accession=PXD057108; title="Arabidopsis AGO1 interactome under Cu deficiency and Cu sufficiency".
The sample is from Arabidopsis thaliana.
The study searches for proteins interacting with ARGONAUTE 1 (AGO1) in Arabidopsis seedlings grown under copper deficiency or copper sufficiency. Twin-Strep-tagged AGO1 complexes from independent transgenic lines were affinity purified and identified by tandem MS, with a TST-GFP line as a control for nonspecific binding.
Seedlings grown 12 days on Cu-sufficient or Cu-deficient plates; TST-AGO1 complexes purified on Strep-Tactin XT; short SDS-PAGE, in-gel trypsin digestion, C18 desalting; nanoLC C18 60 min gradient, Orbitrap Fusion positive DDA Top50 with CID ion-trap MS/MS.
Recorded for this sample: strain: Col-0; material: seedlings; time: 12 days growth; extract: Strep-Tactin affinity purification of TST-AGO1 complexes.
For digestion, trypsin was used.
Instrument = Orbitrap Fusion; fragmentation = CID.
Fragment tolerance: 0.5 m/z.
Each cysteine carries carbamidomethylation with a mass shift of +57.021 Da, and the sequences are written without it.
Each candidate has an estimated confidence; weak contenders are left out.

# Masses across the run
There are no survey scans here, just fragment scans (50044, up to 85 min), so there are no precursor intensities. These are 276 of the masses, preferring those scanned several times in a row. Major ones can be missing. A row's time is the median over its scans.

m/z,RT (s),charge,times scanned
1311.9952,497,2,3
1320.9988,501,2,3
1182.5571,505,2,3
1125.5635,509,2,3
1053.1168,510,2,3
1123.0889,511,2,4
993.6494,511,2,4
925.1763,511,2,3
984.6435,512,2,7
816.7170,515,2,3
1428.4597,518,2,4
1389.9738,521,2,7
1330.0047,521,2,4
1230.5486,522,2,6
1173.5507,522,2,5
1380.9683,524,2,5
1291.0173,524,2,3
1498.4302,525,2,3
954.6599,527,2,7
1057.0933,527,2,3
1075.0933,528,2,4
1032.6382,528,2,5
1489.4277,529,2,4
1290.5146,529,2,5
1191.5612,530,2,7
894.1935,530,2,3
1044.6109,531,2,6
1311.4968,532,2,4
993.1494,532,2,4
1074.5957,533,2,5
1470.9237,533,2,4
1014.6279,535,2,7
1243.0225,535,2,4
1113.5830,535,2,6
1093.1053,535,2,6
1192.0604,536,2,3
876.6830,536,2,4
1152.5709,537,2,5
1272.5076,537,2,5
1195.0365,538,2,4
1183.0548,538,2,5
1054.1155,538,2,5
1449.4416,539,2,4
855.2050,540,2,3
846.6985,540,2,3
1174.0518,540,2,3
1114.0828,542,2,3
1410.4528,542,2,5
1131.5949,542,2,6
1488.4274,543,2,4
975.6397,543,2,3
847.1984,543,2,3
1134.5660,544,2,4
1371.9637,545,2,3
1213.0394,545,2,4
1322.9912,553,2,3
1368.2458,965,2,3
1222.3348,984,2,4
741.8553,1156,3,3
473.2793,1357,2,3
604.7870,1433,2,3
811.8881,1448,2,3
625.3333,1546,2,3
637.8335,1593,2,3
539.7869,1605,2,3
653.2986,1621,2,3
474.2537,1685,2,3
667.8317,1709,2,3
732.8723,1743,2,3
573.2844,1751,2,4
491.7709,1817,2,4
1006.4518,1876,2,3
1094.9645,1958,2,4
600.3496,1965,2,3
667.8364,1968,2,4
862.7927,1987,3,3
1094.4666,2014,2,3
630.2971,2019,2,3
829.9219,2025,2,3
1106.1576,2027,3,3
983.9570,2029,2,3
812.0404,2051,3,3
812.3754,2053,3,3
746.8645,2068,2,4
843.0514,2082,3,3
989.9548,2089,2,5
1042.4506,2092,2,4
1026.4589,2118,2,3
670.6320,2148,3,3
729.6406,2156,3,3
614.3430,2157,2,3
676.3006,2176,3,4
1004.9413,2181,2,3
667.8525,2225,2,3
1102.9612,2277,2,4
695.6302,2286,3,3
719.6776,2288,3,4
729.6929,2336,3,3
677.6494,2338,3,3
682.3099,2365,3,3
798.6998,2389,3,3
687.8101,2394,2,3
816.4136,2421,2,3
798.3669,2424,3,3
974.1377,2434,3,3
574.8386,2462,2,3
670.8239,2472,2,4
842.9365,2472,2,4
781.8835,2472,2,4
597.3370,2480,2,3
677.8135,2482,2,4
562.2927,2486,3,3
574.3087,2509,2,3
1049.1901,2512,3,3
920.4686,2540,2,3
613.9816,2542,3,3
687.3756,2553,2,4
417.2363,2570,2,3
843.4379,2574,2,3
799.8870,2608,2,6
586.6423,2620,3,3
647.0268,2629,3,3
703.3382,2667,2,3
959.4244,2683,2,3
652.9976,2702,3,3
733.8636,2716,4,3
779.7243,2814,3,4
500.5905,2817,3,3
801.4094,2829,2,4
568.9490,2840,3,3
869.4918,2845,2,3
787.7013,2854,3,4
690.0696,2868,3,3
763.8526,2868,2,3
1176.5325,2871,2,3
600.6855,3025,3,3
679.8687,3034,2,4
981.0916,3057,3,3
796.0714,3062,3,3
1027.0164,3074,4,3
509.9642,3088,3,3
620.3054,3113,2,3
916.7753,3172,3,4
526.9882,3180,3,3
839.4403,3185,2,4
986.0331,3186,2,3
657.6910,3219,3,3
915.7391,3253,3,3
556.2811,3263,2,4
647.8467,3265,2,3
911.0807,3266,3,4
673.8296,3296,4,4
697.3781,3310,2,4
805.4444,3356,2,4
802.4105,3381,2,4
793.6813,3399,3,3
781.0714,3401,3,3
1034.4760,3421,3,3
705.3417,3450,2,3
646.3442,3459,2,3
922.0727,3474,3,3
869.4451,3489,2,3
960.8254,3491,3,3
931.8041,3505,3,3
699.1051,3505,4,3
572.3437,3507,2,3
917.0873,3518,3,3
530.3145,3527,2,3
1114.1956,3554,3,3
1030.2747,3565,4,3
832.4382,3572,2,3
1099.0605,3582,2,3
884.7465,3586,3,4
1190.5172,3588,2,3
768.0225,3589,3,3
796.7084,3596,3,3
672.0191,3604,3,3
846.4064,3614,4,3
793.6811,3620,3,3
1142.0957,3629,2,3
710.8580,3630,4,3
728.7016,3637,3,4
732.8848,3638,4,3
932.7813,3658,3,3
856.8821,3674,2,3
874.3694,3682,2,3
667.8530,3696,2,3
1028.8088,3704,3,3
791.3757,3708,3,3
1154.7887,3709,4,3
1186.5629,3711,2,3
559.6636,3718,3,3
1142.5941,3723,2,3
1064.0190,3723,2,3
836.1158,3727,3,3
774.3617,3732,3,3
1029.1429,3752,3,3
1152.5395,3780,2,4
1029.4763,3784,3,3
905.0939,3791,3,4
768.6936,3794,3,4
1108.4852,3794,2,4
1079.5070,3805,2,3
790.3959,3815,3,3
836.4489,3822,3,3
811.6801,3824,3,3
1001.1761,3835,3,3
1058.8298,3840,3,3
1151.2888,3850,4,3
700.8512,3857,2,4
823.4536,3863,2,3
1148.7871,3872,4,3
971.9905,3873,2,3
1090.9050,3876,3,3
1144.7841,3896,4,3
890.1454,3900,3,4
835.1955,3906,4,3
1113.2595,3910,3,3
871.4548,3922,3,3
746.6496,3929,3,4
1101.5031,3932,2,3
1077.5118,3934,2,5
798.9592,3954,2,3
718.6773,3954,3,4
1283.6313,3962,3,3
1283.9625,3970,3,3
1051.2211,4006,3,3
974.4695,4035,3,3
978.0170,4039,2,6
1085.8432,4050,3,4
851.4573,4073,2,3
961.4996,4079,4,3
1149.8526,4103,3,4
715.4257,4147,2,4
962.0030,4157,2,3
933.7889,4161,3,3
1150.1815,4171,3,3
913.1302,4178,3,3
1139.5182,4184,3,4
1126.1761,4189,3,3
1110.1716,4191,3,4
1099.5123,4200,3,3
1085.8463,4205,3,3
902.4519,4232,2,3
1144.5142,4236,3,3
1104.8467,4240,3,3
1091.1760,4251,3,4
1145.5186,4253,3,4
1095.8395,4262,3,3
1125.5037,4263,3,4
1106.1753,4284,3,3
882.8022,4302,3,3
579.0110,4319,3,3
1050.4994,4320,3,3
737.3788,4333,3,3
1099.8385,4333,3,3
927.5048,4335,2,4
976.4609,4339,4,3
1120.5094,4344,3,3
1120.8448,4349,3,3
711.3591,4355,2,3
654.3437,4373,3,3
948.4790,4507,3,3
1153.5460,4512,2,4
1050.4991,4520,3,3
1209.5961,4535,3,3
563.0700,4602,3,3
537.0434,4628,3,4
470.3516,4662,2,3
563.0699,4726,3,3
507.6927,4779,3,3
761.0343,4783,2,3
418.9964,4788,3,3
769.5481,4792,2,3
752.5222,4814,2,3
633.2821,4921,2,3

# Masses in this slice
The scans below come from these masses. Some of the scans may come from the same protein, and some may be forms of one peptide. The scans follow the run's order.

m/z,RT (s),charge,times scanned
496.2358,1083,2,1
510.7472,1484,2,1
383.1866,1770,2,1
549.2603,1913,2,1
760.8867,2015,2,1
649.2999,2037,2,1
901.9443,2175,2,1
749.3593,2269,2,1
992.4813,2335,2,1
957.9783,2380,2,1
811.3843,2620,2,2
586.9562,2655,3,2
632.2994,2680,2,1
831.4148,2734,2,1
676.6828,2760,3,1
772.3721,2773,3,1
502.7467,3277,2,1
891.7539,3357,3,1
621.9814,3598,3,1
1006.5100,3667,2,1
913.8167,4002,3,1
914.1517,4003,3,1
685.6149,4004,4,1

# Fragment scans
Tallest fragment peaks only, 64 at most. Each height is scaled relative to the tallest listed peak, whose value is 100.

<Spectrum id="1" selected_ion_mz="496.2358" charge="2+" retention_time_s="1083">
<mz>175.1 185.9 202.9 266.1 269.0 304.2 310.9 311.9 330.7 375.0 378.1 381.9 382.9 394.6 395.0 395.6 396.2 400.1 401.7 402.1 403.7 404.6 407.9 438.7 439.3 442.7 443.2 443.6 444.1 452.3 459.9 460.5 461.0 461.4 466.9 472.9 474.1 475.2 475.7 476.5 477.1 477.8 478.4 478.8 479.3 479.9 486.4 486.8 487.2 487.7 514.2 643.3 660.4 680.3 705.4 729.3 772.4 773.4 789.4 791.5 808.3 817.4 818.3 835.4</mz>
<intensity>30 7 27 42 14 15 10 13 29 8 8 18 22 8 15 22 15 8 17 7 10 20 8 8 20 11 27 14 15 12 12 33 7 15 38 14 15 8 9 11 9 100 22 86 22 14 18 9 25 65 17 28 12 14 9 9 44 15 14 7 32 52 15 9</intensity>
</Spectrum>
Annotation: y1 or a2 175.1; b2 202.9; y4++ 266.1; y2 or a3 304.2; y5++ 330.7; b4-H2O or y3-NH3 443.2; y3 or y7++ 460.5; prec-H2O++ 487.2; b5-H2O or y4-NH3 514.2; y5 660.4; y6 789.4; b7 817.4; b7 iso1 818.3
Top candidate: AMEEARER (0.98)
Protein: Alanine--tRNA ligase (ALATS, P36428)

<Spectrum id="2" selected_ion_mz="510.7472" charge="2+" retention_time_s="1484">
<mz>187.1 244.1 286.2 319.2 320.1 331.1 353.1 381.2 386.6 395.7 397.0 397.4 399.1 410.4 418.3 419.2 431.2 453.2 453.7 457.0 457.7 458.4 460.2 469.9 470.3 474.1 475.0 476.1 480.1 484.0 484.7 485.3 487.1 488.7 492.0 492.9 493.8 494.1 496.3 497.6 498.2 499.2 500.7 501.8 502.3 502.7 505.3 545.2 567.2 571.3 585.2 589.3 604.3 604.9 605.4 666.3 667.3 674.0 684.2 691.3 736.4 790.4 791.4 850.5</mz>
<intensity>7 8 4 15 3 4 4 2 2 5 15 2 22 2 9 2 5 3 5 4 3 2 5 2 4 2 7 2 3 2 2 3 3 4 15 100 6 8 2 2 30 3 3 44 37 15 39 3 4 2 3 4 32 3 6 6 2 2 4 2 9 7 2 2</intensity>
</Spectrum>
Annotation: y2-H2O or y5-H2O++ 244.1; y3 319.2; y8++ 395.7; b4-H2O 399.1; y4 418.3; y4 iso1 419.2; b5-H2O 498.2; b5-H2O iso1 499.2; prec-H2O++ 501.8; y5 505.3; b6-H2O 585.2; y6 604.3; b7-H2O 684.2; y8 790.4; y8 iso1 791.4
Top candidate: ETGEVSVGDK (0.99)
Protein: Alanine--tRNA ligase (ALATS, P36428)

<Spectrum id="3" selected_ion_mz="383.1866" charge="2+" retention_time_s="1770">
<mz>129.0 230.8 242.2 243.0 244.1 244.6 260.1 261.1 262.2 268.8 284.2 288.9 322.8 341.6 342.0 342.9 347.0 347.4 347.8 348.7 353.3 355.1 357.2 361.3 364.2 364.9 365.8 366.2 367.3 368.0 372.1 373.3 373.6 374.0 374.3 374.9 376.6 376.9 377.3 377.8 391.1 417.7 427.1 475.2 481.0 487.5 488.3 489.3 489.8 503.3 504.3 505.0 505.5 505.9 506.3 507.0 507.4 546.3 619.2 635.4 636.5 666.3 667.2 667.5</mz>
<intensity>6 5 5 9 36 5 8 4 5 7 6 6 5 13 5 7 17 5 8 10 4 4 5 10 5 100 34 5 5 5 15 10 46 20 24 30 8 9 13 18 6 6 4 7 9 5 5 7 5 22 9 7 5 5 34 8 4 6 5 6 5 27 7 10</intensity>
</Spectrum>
Annotation: none
Top candidate: no peptide assigned

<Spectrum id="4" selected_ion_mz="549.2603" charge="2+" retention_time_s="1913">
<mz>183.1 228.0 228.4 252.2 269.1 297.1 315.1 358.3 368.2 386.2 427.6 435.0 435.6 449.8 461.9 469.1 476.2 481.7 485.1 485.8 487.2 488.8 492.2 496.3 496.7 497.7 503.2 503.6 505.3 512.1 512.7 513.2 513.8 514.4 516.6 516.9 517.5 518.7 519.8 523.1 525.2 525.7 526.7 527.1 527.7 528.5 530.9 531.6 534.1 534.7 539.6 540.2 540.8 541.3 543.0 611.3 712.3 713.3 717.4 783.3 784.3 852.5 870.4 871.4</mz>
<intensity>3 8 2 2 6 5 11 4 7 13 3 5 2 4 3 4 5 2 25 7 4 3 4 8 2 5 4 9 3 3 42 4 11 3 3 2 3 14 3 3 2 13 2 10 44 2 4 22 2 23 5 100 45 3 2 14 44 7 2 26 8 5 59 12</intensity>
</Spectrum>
Annotation: b3 228.0; b4 315.1; b5-H2O 368.2; b5 386.2; y9++ 485.1; b6 487.2; y4 496.3; prec-H2O++ 540.2; y5 611.3; y6 712.3; y6 iso1 713.3; b8 717.4; y7 783.3; y7 iso1 784.3; y8-H2O 852.5; y8 870.4; y8 iso1 871.4
Top candidate: AGVSATDDSFK (0.99)
Protein: Alanine--tRNA ligase (ALATS, P36428)

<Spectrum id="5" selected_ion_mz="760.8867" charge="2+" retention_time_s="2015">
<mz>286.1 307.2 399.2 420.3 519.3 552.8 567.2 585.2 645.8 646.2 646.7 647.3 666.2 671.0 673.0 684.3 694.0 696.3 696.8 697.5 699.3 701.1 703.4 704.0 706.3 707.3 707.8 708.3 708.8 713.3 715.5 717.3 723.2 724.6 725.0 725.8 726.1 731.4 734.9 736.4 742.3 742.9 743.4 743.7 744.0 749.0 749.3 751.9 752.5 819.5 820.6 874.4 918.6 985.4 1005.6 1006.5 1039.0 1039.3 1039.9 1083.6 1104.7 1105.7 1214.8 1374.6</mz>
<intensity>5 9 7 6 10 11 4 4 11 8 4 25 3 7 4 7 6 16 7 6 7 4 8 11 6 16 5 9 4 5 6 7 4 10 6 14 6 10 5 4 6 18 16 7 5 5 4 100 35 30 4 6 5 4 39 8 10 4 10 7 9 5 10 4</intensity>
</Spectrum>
Compared with scan 2, this peptide measures about 500.28 Da heavier. Moved by the same mass, divided by the ion's charge: scan 2's y3 to 819.5 (y7 here), y4 to 918.6 (y8 here), y5 to 1005.6 (y9 here), y6 to 1104.7 (y10 here), y8++ to 645.8 (y12++ here).
Annotation: y2 307.2; b4-H2O 399.2; y3 420.3; y4 519.3; y10++ 552.8; y12++ 645.8; y5 647.3; b7-H2O 684.3; y13++ 696.3; a8 731.4; prec-H2O++ 751.9; y7 819.5; y7 iso1 820.6; b9 874.4; y8 918.6; y9 1005.6; y9 iso1 1006.5; b11-H2O 1083.6; y10 1104.7; y10 iso1 1105.7; b12 1214.8; b13 1374.6
Top candidate: ETGEVSVGDKVICK (0.99)
Protein: Alanine--tRNA ligase (ALATS, P36428)

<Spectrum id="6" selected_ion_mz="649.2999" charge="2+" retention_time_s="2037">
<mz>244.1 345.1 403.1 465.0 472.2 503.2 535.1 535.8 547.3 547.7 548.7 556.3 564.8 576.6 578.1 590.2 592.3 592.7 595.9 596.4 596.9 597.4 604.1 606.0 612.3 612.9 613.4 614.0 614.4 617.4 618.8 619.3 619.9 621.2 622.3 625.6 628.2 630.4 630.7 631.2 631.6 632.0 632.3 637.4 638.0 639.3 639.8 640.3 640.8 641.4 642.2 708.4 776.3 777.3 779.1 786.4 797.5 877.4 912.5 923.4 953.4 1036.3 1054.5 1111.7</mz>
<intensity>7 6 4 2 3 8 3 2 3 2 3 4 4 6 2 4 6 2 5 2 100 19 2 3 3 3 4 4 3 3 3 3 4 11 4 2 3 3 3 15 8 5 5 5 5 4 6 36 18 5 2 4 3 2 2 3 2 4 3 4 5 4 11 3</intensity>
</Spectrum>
Annotation: y2 244.1; y3 345.1; b4-H2O 403.1; y5 503.2; b6-H2O 619.3; b6 637.4; prec-H2O++ 640.3; b7 708.4; y9 877.4; b10 953.4; b11-H2O 1036.3; b11 1054.5
Top candidate: DASFSEASSATPK (0.99)
Protein: Acetolactate synthase small subunit 1, chloroplastic (AHASS1, Q93YZ7)

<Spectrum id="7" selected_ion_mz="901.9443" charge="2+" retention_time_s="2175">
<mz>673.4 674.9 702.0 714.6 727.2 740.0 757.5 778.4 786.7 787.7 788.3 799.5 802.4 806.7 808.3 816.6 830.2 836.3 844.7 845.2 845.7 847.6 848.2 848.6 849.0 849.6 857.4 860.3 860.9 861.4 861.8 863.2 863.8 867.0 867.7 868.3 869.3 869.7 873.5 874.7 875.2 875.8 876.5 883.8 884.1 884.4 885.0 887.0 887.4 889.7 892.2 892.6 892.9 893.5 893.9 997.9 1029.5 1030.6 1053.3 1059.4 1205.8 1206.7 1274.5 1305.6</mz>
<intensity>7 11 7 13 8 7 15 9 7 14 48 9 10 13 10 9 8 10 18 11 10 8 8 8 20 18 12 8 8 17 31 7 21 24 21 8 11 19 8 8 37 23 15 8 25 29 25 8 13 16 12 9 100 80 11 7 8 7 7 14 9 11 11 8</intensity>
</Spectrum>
Annotation: b8-NH3 727.2; y7 757.5; prec-H2O++ 892.6
Top candidate: QAGGAIVM(+15.99)DADATSTLHK picked at isotope +1 (0.30); else another sequence or form (0.70)
Protein: Alanine--tRNA ligase (ALATS, P36428), if the peptide is right

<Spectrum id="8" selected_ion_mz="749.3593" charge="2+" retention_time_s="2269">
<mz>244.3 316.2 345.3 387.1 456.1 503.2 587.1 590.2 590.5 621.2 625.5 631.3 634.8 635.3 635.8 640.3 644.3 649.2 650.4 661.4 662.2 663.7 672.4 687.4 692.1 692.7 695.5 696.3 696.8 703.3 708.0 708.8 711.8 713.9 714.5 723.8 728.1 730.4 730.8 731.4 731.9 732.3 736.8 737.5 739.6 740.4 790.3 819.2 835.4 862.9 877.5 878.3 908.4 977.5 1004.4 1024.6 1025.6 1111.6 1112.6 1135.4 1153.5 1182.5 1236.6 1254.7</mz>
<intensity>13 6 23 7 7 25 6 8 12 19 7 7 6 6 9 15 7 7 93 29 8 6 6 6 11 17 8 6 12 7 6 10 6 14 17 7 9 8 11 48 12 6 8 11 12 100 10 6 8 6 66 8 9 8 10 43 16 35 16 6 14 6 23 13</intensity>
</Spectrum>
Relative to scan 6, this peptide measures about 200.12 Da heavier. Shared peaks include scan 6's y2, y3, y5 and y9. Moved by the same mass: scan 6's b7 to 908.4 (b9 here), b10 to 1153.5 (b12 here), b11 to 1254.7 (b13 here).
Annotation: y2 244.3; b3 316.2; y3 345.3; b5-H2O 456.1; y5 503.2; y6 590.5; b6 621.2; y7-NH3 644.3; y7 661.4; prec-H2O++ 740.4; y9 877.5; y9 iso1 878.3; b9 908.4; b10-H2O 977.5; y10 1024.6; y10 iso1 1025.6; y11 1111.6; y11 iso1 1112.6; b12 1153.5; y12 1182.5; b13-H2O 1236.6; b13 1254.7
Top candidate: ISDASFSEASSATPK (0.99)
Protein: Acetolactate synthase small subunit 1, chloroplastic (AHASS1, Q93YZ7)

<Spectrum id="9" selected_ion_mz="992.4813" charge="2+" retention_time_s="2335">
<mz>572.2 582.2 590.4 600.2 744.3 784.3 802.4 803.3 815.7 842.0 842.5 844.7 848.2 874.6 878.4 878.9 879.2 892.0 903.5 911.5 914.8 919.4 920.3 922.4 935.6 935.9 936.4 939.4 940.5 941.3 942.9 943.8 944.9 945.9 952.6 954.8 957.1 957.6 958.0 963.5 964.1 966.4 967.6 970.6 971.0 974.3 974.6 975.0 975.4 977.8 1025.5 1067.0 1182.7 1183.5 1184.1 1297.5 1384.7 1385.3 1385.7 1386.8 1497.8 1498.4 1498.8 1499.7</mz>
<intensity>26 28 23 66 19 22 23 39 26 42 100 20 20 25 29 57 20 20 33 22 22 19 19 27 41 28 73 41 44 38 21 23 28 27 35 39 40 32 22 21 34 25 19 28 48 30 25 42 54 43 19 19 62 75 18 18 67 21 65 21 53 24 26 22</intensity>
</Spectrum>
Relative to scan 8, the neutral mass is about 486.24 Da heavier. Shared peaks include scan 8's y6 and y12. Moved by the same mass: scan 8's b3 to 802.4 (b8 here).
Annotation: y6 590.4; b6 600.2; b8-H2O 784.3; b8 802.4; y17++ 842.0; y12 1182.7; y13 1297.5; y14 1384.7; y15 1497.8
Top candidate: SVDGKISDASFSEASSATPK (0.90)
Protein: Acetolactate synthase small subunit 1, chloroplastic (AHASS1, Q93YZ7)

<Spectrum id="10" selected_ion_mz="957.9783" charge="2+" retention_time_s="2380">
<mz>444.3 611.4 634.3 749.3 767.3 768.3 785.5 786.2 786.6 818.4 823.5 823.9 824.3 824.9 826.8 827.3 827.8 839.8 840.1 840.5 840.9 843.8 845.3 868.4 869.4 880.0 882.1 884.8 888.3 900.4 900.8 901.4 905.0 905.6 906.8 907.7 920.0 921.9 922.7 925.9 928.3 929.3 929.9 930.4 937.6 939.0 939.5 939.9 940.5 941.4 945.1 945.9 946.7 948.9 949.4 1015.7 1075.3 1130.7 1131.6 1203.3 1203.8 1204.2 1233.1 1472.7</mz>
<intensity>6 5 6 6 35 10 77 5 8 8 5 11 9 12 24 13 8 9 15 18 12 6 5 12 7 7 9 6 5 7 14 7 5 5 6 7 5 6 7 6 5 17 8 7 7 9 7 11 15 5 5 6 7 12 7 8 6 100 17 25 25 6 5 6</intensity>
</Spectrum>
Annotation: y3 444.3; b5 634.3; y6 785.5; y14++ 827.3; y15++ 884.8; y7 900.8; prec-H2O++ 948.9; b9 1015.7; b10 1130.7; b10 iso1 1131.6
Top candidate: FDFSHGKPVDPEDLRR (0.90)
Protein: Alanine--tRNA ligase (ALATS, P36428)

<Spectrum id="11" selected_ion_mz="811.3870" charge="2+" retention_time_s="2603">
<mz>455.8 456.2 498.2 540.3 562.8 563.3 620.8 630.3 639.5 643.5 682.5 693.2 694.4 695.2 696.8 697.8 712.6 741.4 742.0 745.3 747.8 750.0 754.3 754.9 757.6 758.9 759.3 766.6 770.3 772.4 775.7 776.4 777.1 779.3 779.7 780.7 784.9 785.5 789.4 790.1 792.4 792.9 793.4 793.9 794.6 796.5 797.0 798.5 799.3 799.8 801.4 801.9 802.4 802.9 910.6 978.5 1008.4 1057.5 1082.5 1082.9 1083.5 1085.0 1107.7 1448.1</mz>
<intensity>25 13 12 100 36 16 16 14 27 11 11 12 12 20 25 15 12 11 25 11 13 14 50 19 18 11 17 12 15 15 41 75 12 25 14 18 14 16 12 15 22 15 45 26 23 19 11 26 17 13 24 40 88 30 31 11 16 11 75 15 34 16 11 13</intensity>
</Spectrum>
Annotation: y7++ 455.8; b5 498.2; y4 540.3; y9++ 562.8; b7-H2O 694.4; y6 754.3; prec-H2O++ 802.4; y7 910.6; y8-NH3 1008.4; b10 1082.5
Top candidate: VGPEDVDRVDMAYR (0.90)
Protein: Alanine--tRNA ligase (ALATS, P36428)

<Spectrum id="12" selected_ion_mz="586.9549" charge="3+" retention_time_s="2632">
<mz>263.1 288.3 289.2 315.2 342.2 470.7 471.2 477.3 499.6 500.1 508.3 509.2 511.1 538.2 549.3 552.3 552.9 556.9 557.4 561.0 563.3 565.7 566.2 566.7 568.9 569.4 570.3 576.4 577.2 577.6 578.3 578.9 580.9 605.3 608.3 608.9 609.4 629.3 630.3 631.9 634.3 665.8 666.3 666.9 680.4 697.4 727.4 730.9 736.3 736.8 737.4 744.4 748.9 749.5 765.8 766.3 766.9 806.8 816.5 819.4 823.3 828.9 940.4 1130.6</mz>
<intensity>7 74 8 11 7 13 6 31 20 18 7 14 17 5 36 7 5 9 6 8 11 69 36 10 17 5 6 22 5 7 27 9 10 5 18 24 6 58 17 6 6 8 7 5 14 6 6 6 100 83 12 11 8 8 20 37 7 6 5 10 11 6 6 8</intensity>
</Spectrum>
Relative to scan 10, the neutral mass is about 156.10 Da lighter. The peaks in common include that scan's b5 and b10. Shifted by that mass, divided by the ion's charge: scan 10's y3 to 288.3 (y2 here), y6 to 629.3 (y5 here), y7 to 744.4 (y6 here), y14++ to 748.9 (y13++ here).
Annotation: b2 263.1; y2 288.3; y5++ 315.2; y8++ 470.7; b9++ 508.3; b10-H2O++ 556.9; y10++ 563.3; b10++ 565.7; y5 629.3; y5 iso1 630.3; y11++ 631.9; b5 634.3; b13++ 736.3; y6 744.4; y13++ 748.9; b7 819.4; y8 940.4; b10 1130.6
Top candidate: FDFSHGKPVDPEDLR (0.99)
Protein: Alanine--tRNA ligase (ALATS, P36428)

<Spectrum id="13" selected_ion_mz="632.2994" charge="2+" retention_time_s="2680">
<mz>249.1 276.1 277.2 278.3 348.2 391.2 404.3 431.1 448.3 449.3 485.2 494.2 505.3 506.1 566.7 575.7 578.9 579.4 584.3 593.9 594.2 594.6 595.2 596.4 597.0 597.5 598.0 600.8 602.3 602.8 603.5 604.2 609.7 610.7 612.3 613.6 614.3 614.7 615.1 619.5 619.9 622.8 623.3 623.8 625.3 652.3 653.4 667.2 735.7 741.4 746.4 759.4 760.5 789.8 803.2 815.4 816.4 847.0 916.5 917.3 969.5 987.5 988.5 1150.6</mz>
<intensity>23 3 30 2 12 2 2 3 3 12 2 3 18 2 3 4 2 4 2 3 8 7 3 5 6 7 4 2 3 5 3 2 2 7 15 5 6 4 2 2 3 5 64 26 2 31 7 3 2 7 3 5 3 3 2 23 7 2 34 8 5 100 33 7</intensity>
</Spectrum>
Annotation: a2 249.1; y2 276.1; b2 277.2; b3 348.2; y3 391.2; y4 448.3; b4 449.3; y5 505.3; y5 iso1 506.1; a5 584.3; b5 612.3; prec-H2O++ 623.3; y6 652.3; y6 iso1 653.4; b6-H2O 741.4; b6 759.4; b6 iso1 760.5; y7 815.4; y8 916.5; y8 iso1 917.3; y9-H2O 969.5; y9 987.5; y10 1150.6
Top candidate: IYATYFGGDEK (0.99)
Protein: Alanine--tRNA ligase (ALATS, P36428)

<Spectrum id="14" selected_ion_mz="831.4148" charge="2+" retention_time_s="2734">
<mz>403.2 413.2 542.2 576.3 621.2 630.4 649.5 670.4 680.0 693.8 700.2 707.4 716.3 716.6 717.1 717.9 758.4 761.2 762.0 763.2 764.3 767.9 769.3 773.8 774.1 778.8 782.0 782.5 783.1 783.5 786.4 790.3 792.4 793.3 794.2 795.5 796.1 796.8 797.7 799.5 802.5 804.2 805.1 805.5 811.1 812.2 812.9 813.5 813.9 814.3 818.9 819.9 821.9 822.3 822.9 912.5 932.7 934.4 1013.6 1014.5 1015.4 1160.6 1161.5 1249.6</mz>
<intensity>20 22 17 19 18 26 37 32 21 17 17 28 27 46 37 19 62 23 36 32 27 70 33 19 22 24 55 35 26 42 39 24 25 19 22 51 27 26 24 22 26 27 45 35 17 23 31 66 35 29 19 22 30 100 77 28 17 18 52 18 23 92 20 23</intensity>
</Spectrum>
Annotation: b4 403.2; y3 413.2; y4 542.2; y10++ 630.4; b6 649.5; y5 670.4; y12++ 716.6; b13++ 758.4; y13++ 782.0; y6 783.5; prec-H2O++ 822.3; y7 912.5; y8 1013.6; y8 iso1 1014.5; y9 1160.6; y9 iso1 1161.5; b11 1249.6
Top candidate: VMGDVFTELKEHEK (0.99)
Protein: Alanine--tRNA ligase (ALATS, P36428)

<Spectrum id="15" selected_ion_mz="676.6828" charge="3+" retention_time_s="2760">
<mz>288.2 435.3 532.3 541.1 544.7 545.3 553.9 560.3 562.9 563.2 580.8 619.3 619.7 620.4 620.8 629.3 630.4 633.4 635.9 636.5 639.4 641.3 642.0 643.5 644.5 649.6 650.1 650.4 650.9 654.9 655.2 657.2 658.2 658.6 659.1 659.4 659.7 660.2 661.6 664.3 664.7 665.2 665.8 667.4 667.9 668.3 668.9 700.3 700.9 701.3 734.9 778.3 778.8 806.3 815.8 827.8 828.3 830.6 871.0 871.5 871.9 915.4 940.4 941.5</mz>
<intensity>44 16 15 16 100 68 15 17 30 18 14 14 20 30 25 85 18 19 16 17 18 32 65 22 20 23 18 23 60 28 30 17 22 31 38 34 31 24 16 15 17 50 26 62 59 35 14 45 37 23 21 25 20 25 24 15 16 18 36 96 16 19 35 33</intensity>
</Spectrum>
Against scan 12, the neutral mass is about 269.18 Da heavier. Recurring here: scan 12's y2, y5, y8 and y10++. Moved by the same mass, divided by the ion's charge: scan 12's b10++ to 700.3 (b12++ here), b13++ to 871.0 (b15++ here).
Annotation: y2 288.2; y4 or b4 532.3; b9++ 544.7; y10++ 563.2; y5 629.3; y5 iso1 630.4; b12++ 700.3; y14++ 806.3; b15++ 871.0; y8 940.4
Top candidate: LRFDFSHGKPVDPEDLR (0.90)
Protein: Alanine--tRNA ligase (ALATS, P36428)

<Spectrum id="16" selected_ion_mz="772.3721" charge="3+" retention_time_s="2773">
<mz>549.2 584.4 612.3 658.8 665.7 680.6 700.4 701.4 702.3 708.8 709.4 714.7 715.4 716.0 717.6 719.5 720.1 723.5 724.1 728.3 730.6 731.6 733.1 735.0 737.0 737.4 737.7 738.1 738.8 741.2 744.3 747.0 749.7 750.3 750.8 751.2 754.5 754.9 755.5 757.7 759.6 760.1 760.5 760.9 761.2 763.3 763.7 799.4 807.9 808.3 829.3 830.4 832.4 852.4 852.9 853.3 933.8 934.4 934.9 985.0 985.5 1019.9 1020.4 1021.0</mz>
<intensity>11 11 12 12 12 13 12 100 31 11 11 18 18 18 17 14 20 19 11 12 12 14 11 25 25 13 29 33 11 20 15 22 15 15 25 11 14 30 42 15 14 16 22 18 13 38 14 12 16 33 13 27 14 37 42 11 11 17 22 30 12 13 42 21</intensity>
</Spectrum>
Annotation: b5 612.3; b12++ 658.8; y6 701.4; y6 iso1 702.3; y14++ 750.3; b15++ 808.3; y7 829.3; y16++ 852.9; y19++ 1020.4
Top candidate: IYATYFGGDEKAGLQPDNEAR (0.90)
Protein: Alanine--tRNA ligase (ALATS, P36428)

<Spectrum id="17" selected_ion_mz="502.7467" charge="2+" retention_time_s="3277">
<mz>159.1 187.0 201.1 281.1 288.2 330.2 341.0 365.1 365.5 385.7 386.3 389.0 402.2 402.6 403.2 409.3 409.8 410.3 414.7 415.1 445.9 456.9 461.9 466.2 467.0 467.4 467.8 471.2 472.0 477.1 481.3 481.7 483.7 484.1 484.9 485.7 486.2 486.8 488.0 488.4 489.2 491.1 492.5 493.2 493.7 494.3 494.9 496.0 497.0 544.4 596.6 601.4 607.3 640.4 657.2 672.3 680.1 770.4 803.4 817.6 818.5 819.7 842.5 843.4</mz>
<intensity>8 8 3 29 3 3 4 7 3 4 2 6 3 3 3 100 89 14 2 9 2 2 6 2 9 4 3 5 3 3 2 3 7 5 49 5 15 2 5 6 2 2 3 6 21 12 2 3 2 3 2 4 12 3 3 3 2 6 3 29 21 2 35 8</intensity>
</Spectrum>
Annotation: none
Top candidate: no peptide assigned

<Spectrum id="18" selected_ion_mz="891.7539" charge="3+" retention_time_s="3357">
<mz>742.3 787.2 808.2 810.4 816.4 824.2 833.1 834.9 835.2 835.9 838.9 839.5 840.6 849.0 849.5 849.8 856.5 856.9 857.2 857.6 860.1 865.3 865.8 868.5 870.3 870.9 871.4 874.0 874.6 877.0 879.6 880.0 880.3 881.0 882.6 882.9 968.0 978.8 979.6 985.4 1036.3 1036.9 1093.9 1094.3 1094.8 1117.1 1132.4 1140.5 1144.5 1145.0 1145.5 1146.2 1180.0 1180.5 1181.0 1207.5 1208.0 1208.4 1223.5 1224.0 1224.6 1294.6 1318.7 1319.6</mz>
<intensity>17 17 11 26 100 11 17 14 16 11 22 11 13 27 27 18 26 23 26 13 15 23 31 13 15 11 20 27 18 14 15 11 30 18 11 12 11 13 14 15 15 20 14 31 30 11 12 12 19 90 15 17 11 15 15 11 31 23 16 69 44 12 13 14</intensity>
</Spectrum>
Annotation: y6 742.3; y20+++ 816.4; y8 985.4; y17++ 1094.3; y9 1132.4; y18++ 1145.0; y19++ 1180.0; b21++ 1208.0; y20++ 1224.0; y10 1318.7
Top candidate: AGVSATDDSFKYIWFQDHESELK (0.90)
Protein: Alanine--tRNA ligase (ALATS, P36428)

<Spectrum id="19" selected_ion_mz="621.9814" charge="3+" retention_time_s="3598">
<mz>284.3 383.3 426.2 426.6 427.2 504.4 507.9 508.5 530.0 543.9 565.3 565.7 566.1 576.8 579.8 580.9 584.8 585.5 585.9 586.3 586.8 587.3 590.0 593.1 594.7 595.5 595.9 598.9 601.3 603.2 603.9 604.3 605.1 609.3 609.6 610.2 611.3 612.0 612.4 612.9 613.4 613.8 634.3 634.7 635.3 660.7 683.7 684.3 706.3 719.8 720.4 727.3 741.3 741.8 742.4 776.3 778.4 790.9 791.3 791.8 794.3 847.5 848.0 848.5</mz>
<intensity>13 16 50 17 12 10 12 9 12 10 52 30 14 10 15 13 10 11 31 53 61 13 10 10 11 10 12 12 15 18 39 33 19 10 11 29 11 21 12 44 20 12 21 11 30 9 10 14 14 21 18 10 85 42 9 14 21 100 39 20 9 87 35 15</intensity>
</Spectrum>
Annotation: b3 284.3; b4 383.3; y4 504.4; y15+++ 565.3; y10++ 576.8; b11++ 579.8; y11++ 634.3; y5 635.3; y12++ 683.7; y6 706.3; y13++ 741.3; y14++ 790.9; y15++ 847.5
Top candidate: GLLVDVDGFNKAMEEAR (0.99)
Protein: Alanine--tRNA ligase (ALATS, P36428)

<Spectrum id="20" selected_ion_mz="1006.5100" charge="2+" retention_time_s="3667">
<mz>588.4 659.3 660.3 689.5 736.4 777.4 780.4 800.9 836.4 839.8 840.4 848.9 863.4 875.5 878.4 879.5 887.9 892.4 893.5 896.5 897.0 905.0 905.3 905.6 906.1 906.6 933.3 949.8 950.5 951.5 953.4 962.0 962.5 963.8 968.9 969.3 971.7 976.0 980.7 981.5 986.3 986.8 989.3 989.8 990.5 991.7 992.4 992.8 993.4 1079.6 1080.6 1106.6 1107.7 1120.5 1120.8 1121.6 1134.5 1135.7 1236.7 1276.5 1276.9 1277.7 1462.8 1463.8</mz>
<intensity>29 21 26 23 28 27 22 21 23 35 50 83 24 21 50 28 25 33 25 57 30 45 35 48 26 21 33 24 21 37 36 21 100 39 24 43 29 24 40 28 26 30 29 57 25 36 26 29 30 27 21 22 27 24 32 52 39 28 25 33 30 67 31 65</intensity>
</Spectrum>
Annotation: b6 736.4; y7 777.4; y8 892.4; y9 993.4; y10 1106.6; b10 1120.8; y12 1276.5; y13 1462.8
Top candidate: ILDAHWGLLTDEDTSGLR (0.90)
Protein: Acetolactate synthase small subunit 1, chloroplastic (AHASS1, Q93YZ7)

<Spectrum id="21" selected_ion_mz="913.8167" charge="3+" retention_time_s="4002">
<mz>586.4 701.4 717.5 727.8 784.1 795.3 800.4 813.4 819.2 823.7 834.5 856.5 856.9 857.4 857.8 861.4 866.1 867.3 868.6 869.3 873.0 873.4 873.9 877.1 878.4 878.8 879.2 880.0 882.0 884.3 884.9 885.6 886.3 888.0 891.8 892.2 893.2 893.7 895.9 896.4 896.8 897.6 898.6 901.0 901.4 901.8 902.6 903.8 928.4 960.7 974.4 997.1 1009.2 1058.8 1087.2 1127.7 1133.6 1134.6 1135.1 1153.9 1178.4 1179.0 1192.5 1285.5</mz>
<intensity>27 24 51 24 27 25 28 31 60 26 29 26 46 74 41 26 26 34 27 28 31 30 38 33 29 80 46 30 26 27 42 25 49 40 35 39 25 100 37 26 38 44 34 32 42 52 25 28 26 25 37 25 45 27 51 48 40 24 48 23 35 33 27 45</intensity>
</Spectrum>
Annotation: y5 586.4; y6 717.5; y23+++ 857.4; y16++ 901.8; y8 960.7; y21++ 1178.4; y23++ 1285.5
Top candidate: AVDVSDHTITLQLTGDLDKMVALQR (0.90)
Protein: Acetolactate synthase small subunit 1, chloroplastic (AHASS1, Q93YZ7)

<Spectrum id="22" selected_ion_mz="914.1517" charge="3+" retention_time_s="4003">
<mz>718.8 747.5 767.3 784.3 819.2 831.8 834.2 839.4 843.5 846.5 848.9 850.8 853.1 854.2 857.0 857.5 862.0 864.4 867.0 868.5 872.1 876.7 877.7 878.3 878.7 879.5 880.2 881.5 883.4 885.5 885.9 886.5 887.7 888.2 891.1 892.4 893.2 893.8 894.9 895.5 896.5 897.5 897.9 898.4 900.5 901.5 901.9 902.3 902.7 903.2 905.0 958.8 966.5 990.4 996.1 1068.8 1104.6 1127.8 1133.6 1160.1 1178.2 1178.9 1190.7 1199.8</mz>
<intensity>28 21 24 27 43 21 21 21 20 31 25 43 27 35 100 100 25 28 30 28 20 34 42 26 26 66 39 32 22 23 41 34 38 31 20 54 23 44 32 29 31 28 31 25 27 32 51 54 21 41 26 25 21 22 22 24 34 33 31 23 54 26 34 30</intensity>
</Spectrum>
Annotation: b16++ 834.2; y16++ 901.9; y21++ 1178.2
Top candidate: AVDVSDHTITLQLTGDLDKMVALQR picked at isotope +1 (0.50); else another sequence or form (0.50)
Protein: Acetolactate synthase small subunit 1, chloroplastic (AHASS1, Q93YZ7), if the peptide is right

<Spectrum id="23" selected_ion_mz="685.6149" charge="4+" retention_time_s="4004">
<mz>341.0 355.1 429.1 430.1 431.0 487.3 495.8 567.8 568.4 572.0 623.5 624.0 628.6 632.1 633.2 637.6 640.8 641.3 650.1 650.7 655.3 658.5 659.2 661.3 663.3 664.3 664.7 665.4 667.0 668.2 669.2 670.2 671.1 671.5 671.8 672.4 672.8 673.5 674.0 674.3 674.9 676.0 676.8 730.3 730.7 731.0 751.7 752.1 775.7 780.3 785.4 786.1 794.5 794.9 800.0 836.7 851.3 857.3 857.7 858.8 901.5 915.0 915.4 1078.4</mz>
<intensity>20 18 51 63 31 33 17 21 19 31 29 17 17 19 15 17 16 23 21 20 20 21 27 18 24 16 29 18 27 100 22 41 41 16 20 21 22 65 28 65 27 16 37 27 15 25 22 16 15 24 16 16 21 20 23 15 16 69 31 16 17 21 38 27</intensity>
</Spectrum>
Annotation: y4 487.3; y11++ 623.5; b12++ 640.8; y12++ 674.3; y13++ 730.3; y14++ 794.5; y23+++ 857.3; y16++ 901.5
Top candidate: AVDVSDHTITLQLTGDLDKMVALQR (0.99)
Protein: Acetolactate synthase small subunit 1, chloroplastic (AHASS1, Q93YZ7)

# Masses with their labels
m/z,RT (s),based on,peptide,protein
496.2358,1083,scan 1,AMEEARER,ALATS
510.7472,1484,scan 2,ETGEVSVGDK,ALATS
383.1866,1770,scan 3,not assigned,-
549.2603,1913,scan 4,AGVSATDDSFK,ALATS
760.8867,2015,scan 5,ETGEVSVGDKVICK,ALATS
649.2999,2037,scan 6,DASFSEASSATPK,AHASS1
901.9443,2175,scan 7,QAGGAIVM(+15.99)DADATSTLHK picked at isotope +1 (only a guess),"ALATS, if the peptide is right"
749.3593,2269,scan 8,ISDASFSEASSATPK,AHASS1
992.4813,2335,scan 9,SVDGKISDASFSEASSATPK,AHASS1
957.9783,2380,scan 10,FDFSHGKPVDPEDLRR,ALATS
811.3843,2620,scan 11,VGPEDVDRVDMAYR,ALATS
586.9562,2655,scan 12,FDFSHGKPVDPEDLR,ALATS
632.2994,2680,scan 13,IYATYFGGDEK,ALATS
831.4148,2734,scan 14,VMGDVFTELKEHEK,ALATS
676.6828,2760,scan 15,LRFDFSHGKPVDPEDLR,ALATS
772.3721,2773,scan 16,IYATYFGGDEKAGLQPDNEAR,ALATS
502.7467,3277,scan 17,not assigned,-
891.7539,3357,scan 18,AGVSATDDSFKYIWFQDHESELK,ALATS
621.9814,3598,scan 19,GLLVDVDGFNKAMEEAR,ALATS
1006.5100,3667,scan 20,ILDAHWGLLTDEDTSGLR,AHASS1
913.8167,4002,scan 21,AVDVSDHTITLQLTGDLDKMVALQR,AHASS1
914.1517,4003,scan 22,AVDVSDHTITLQLTGDLDKMVALQR picked at isotope +1 (uncertain),"AHASS1, if the peptide is right"
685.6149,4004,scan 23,AVDVSDHTITLQLTGDLDKMVALQR,AHASS1

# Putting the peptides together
- Scans 1, 2, 4, 5, 10, 11, 12, 13, 14, 15, 16, 18 and 19: 13 peptides of Alanine--tRNA ligase (ALATS, P36428). These scans cover residues 187-207, 336-349, 409-422, 485-503, 529-551, 620-633 and 676-693 of its 1003 residues. Scan 7 may belong here too.
- Scans 6, 8, 9, 20, 21 and 23: 5 peptides of Acetolactate synthase small subunit 1, chloroplastic (AHASS1, Q93YZ7). These scans cover residues 62-81, 301-318 and 429-453 of its 491 residues. Scan 22 may belong here too.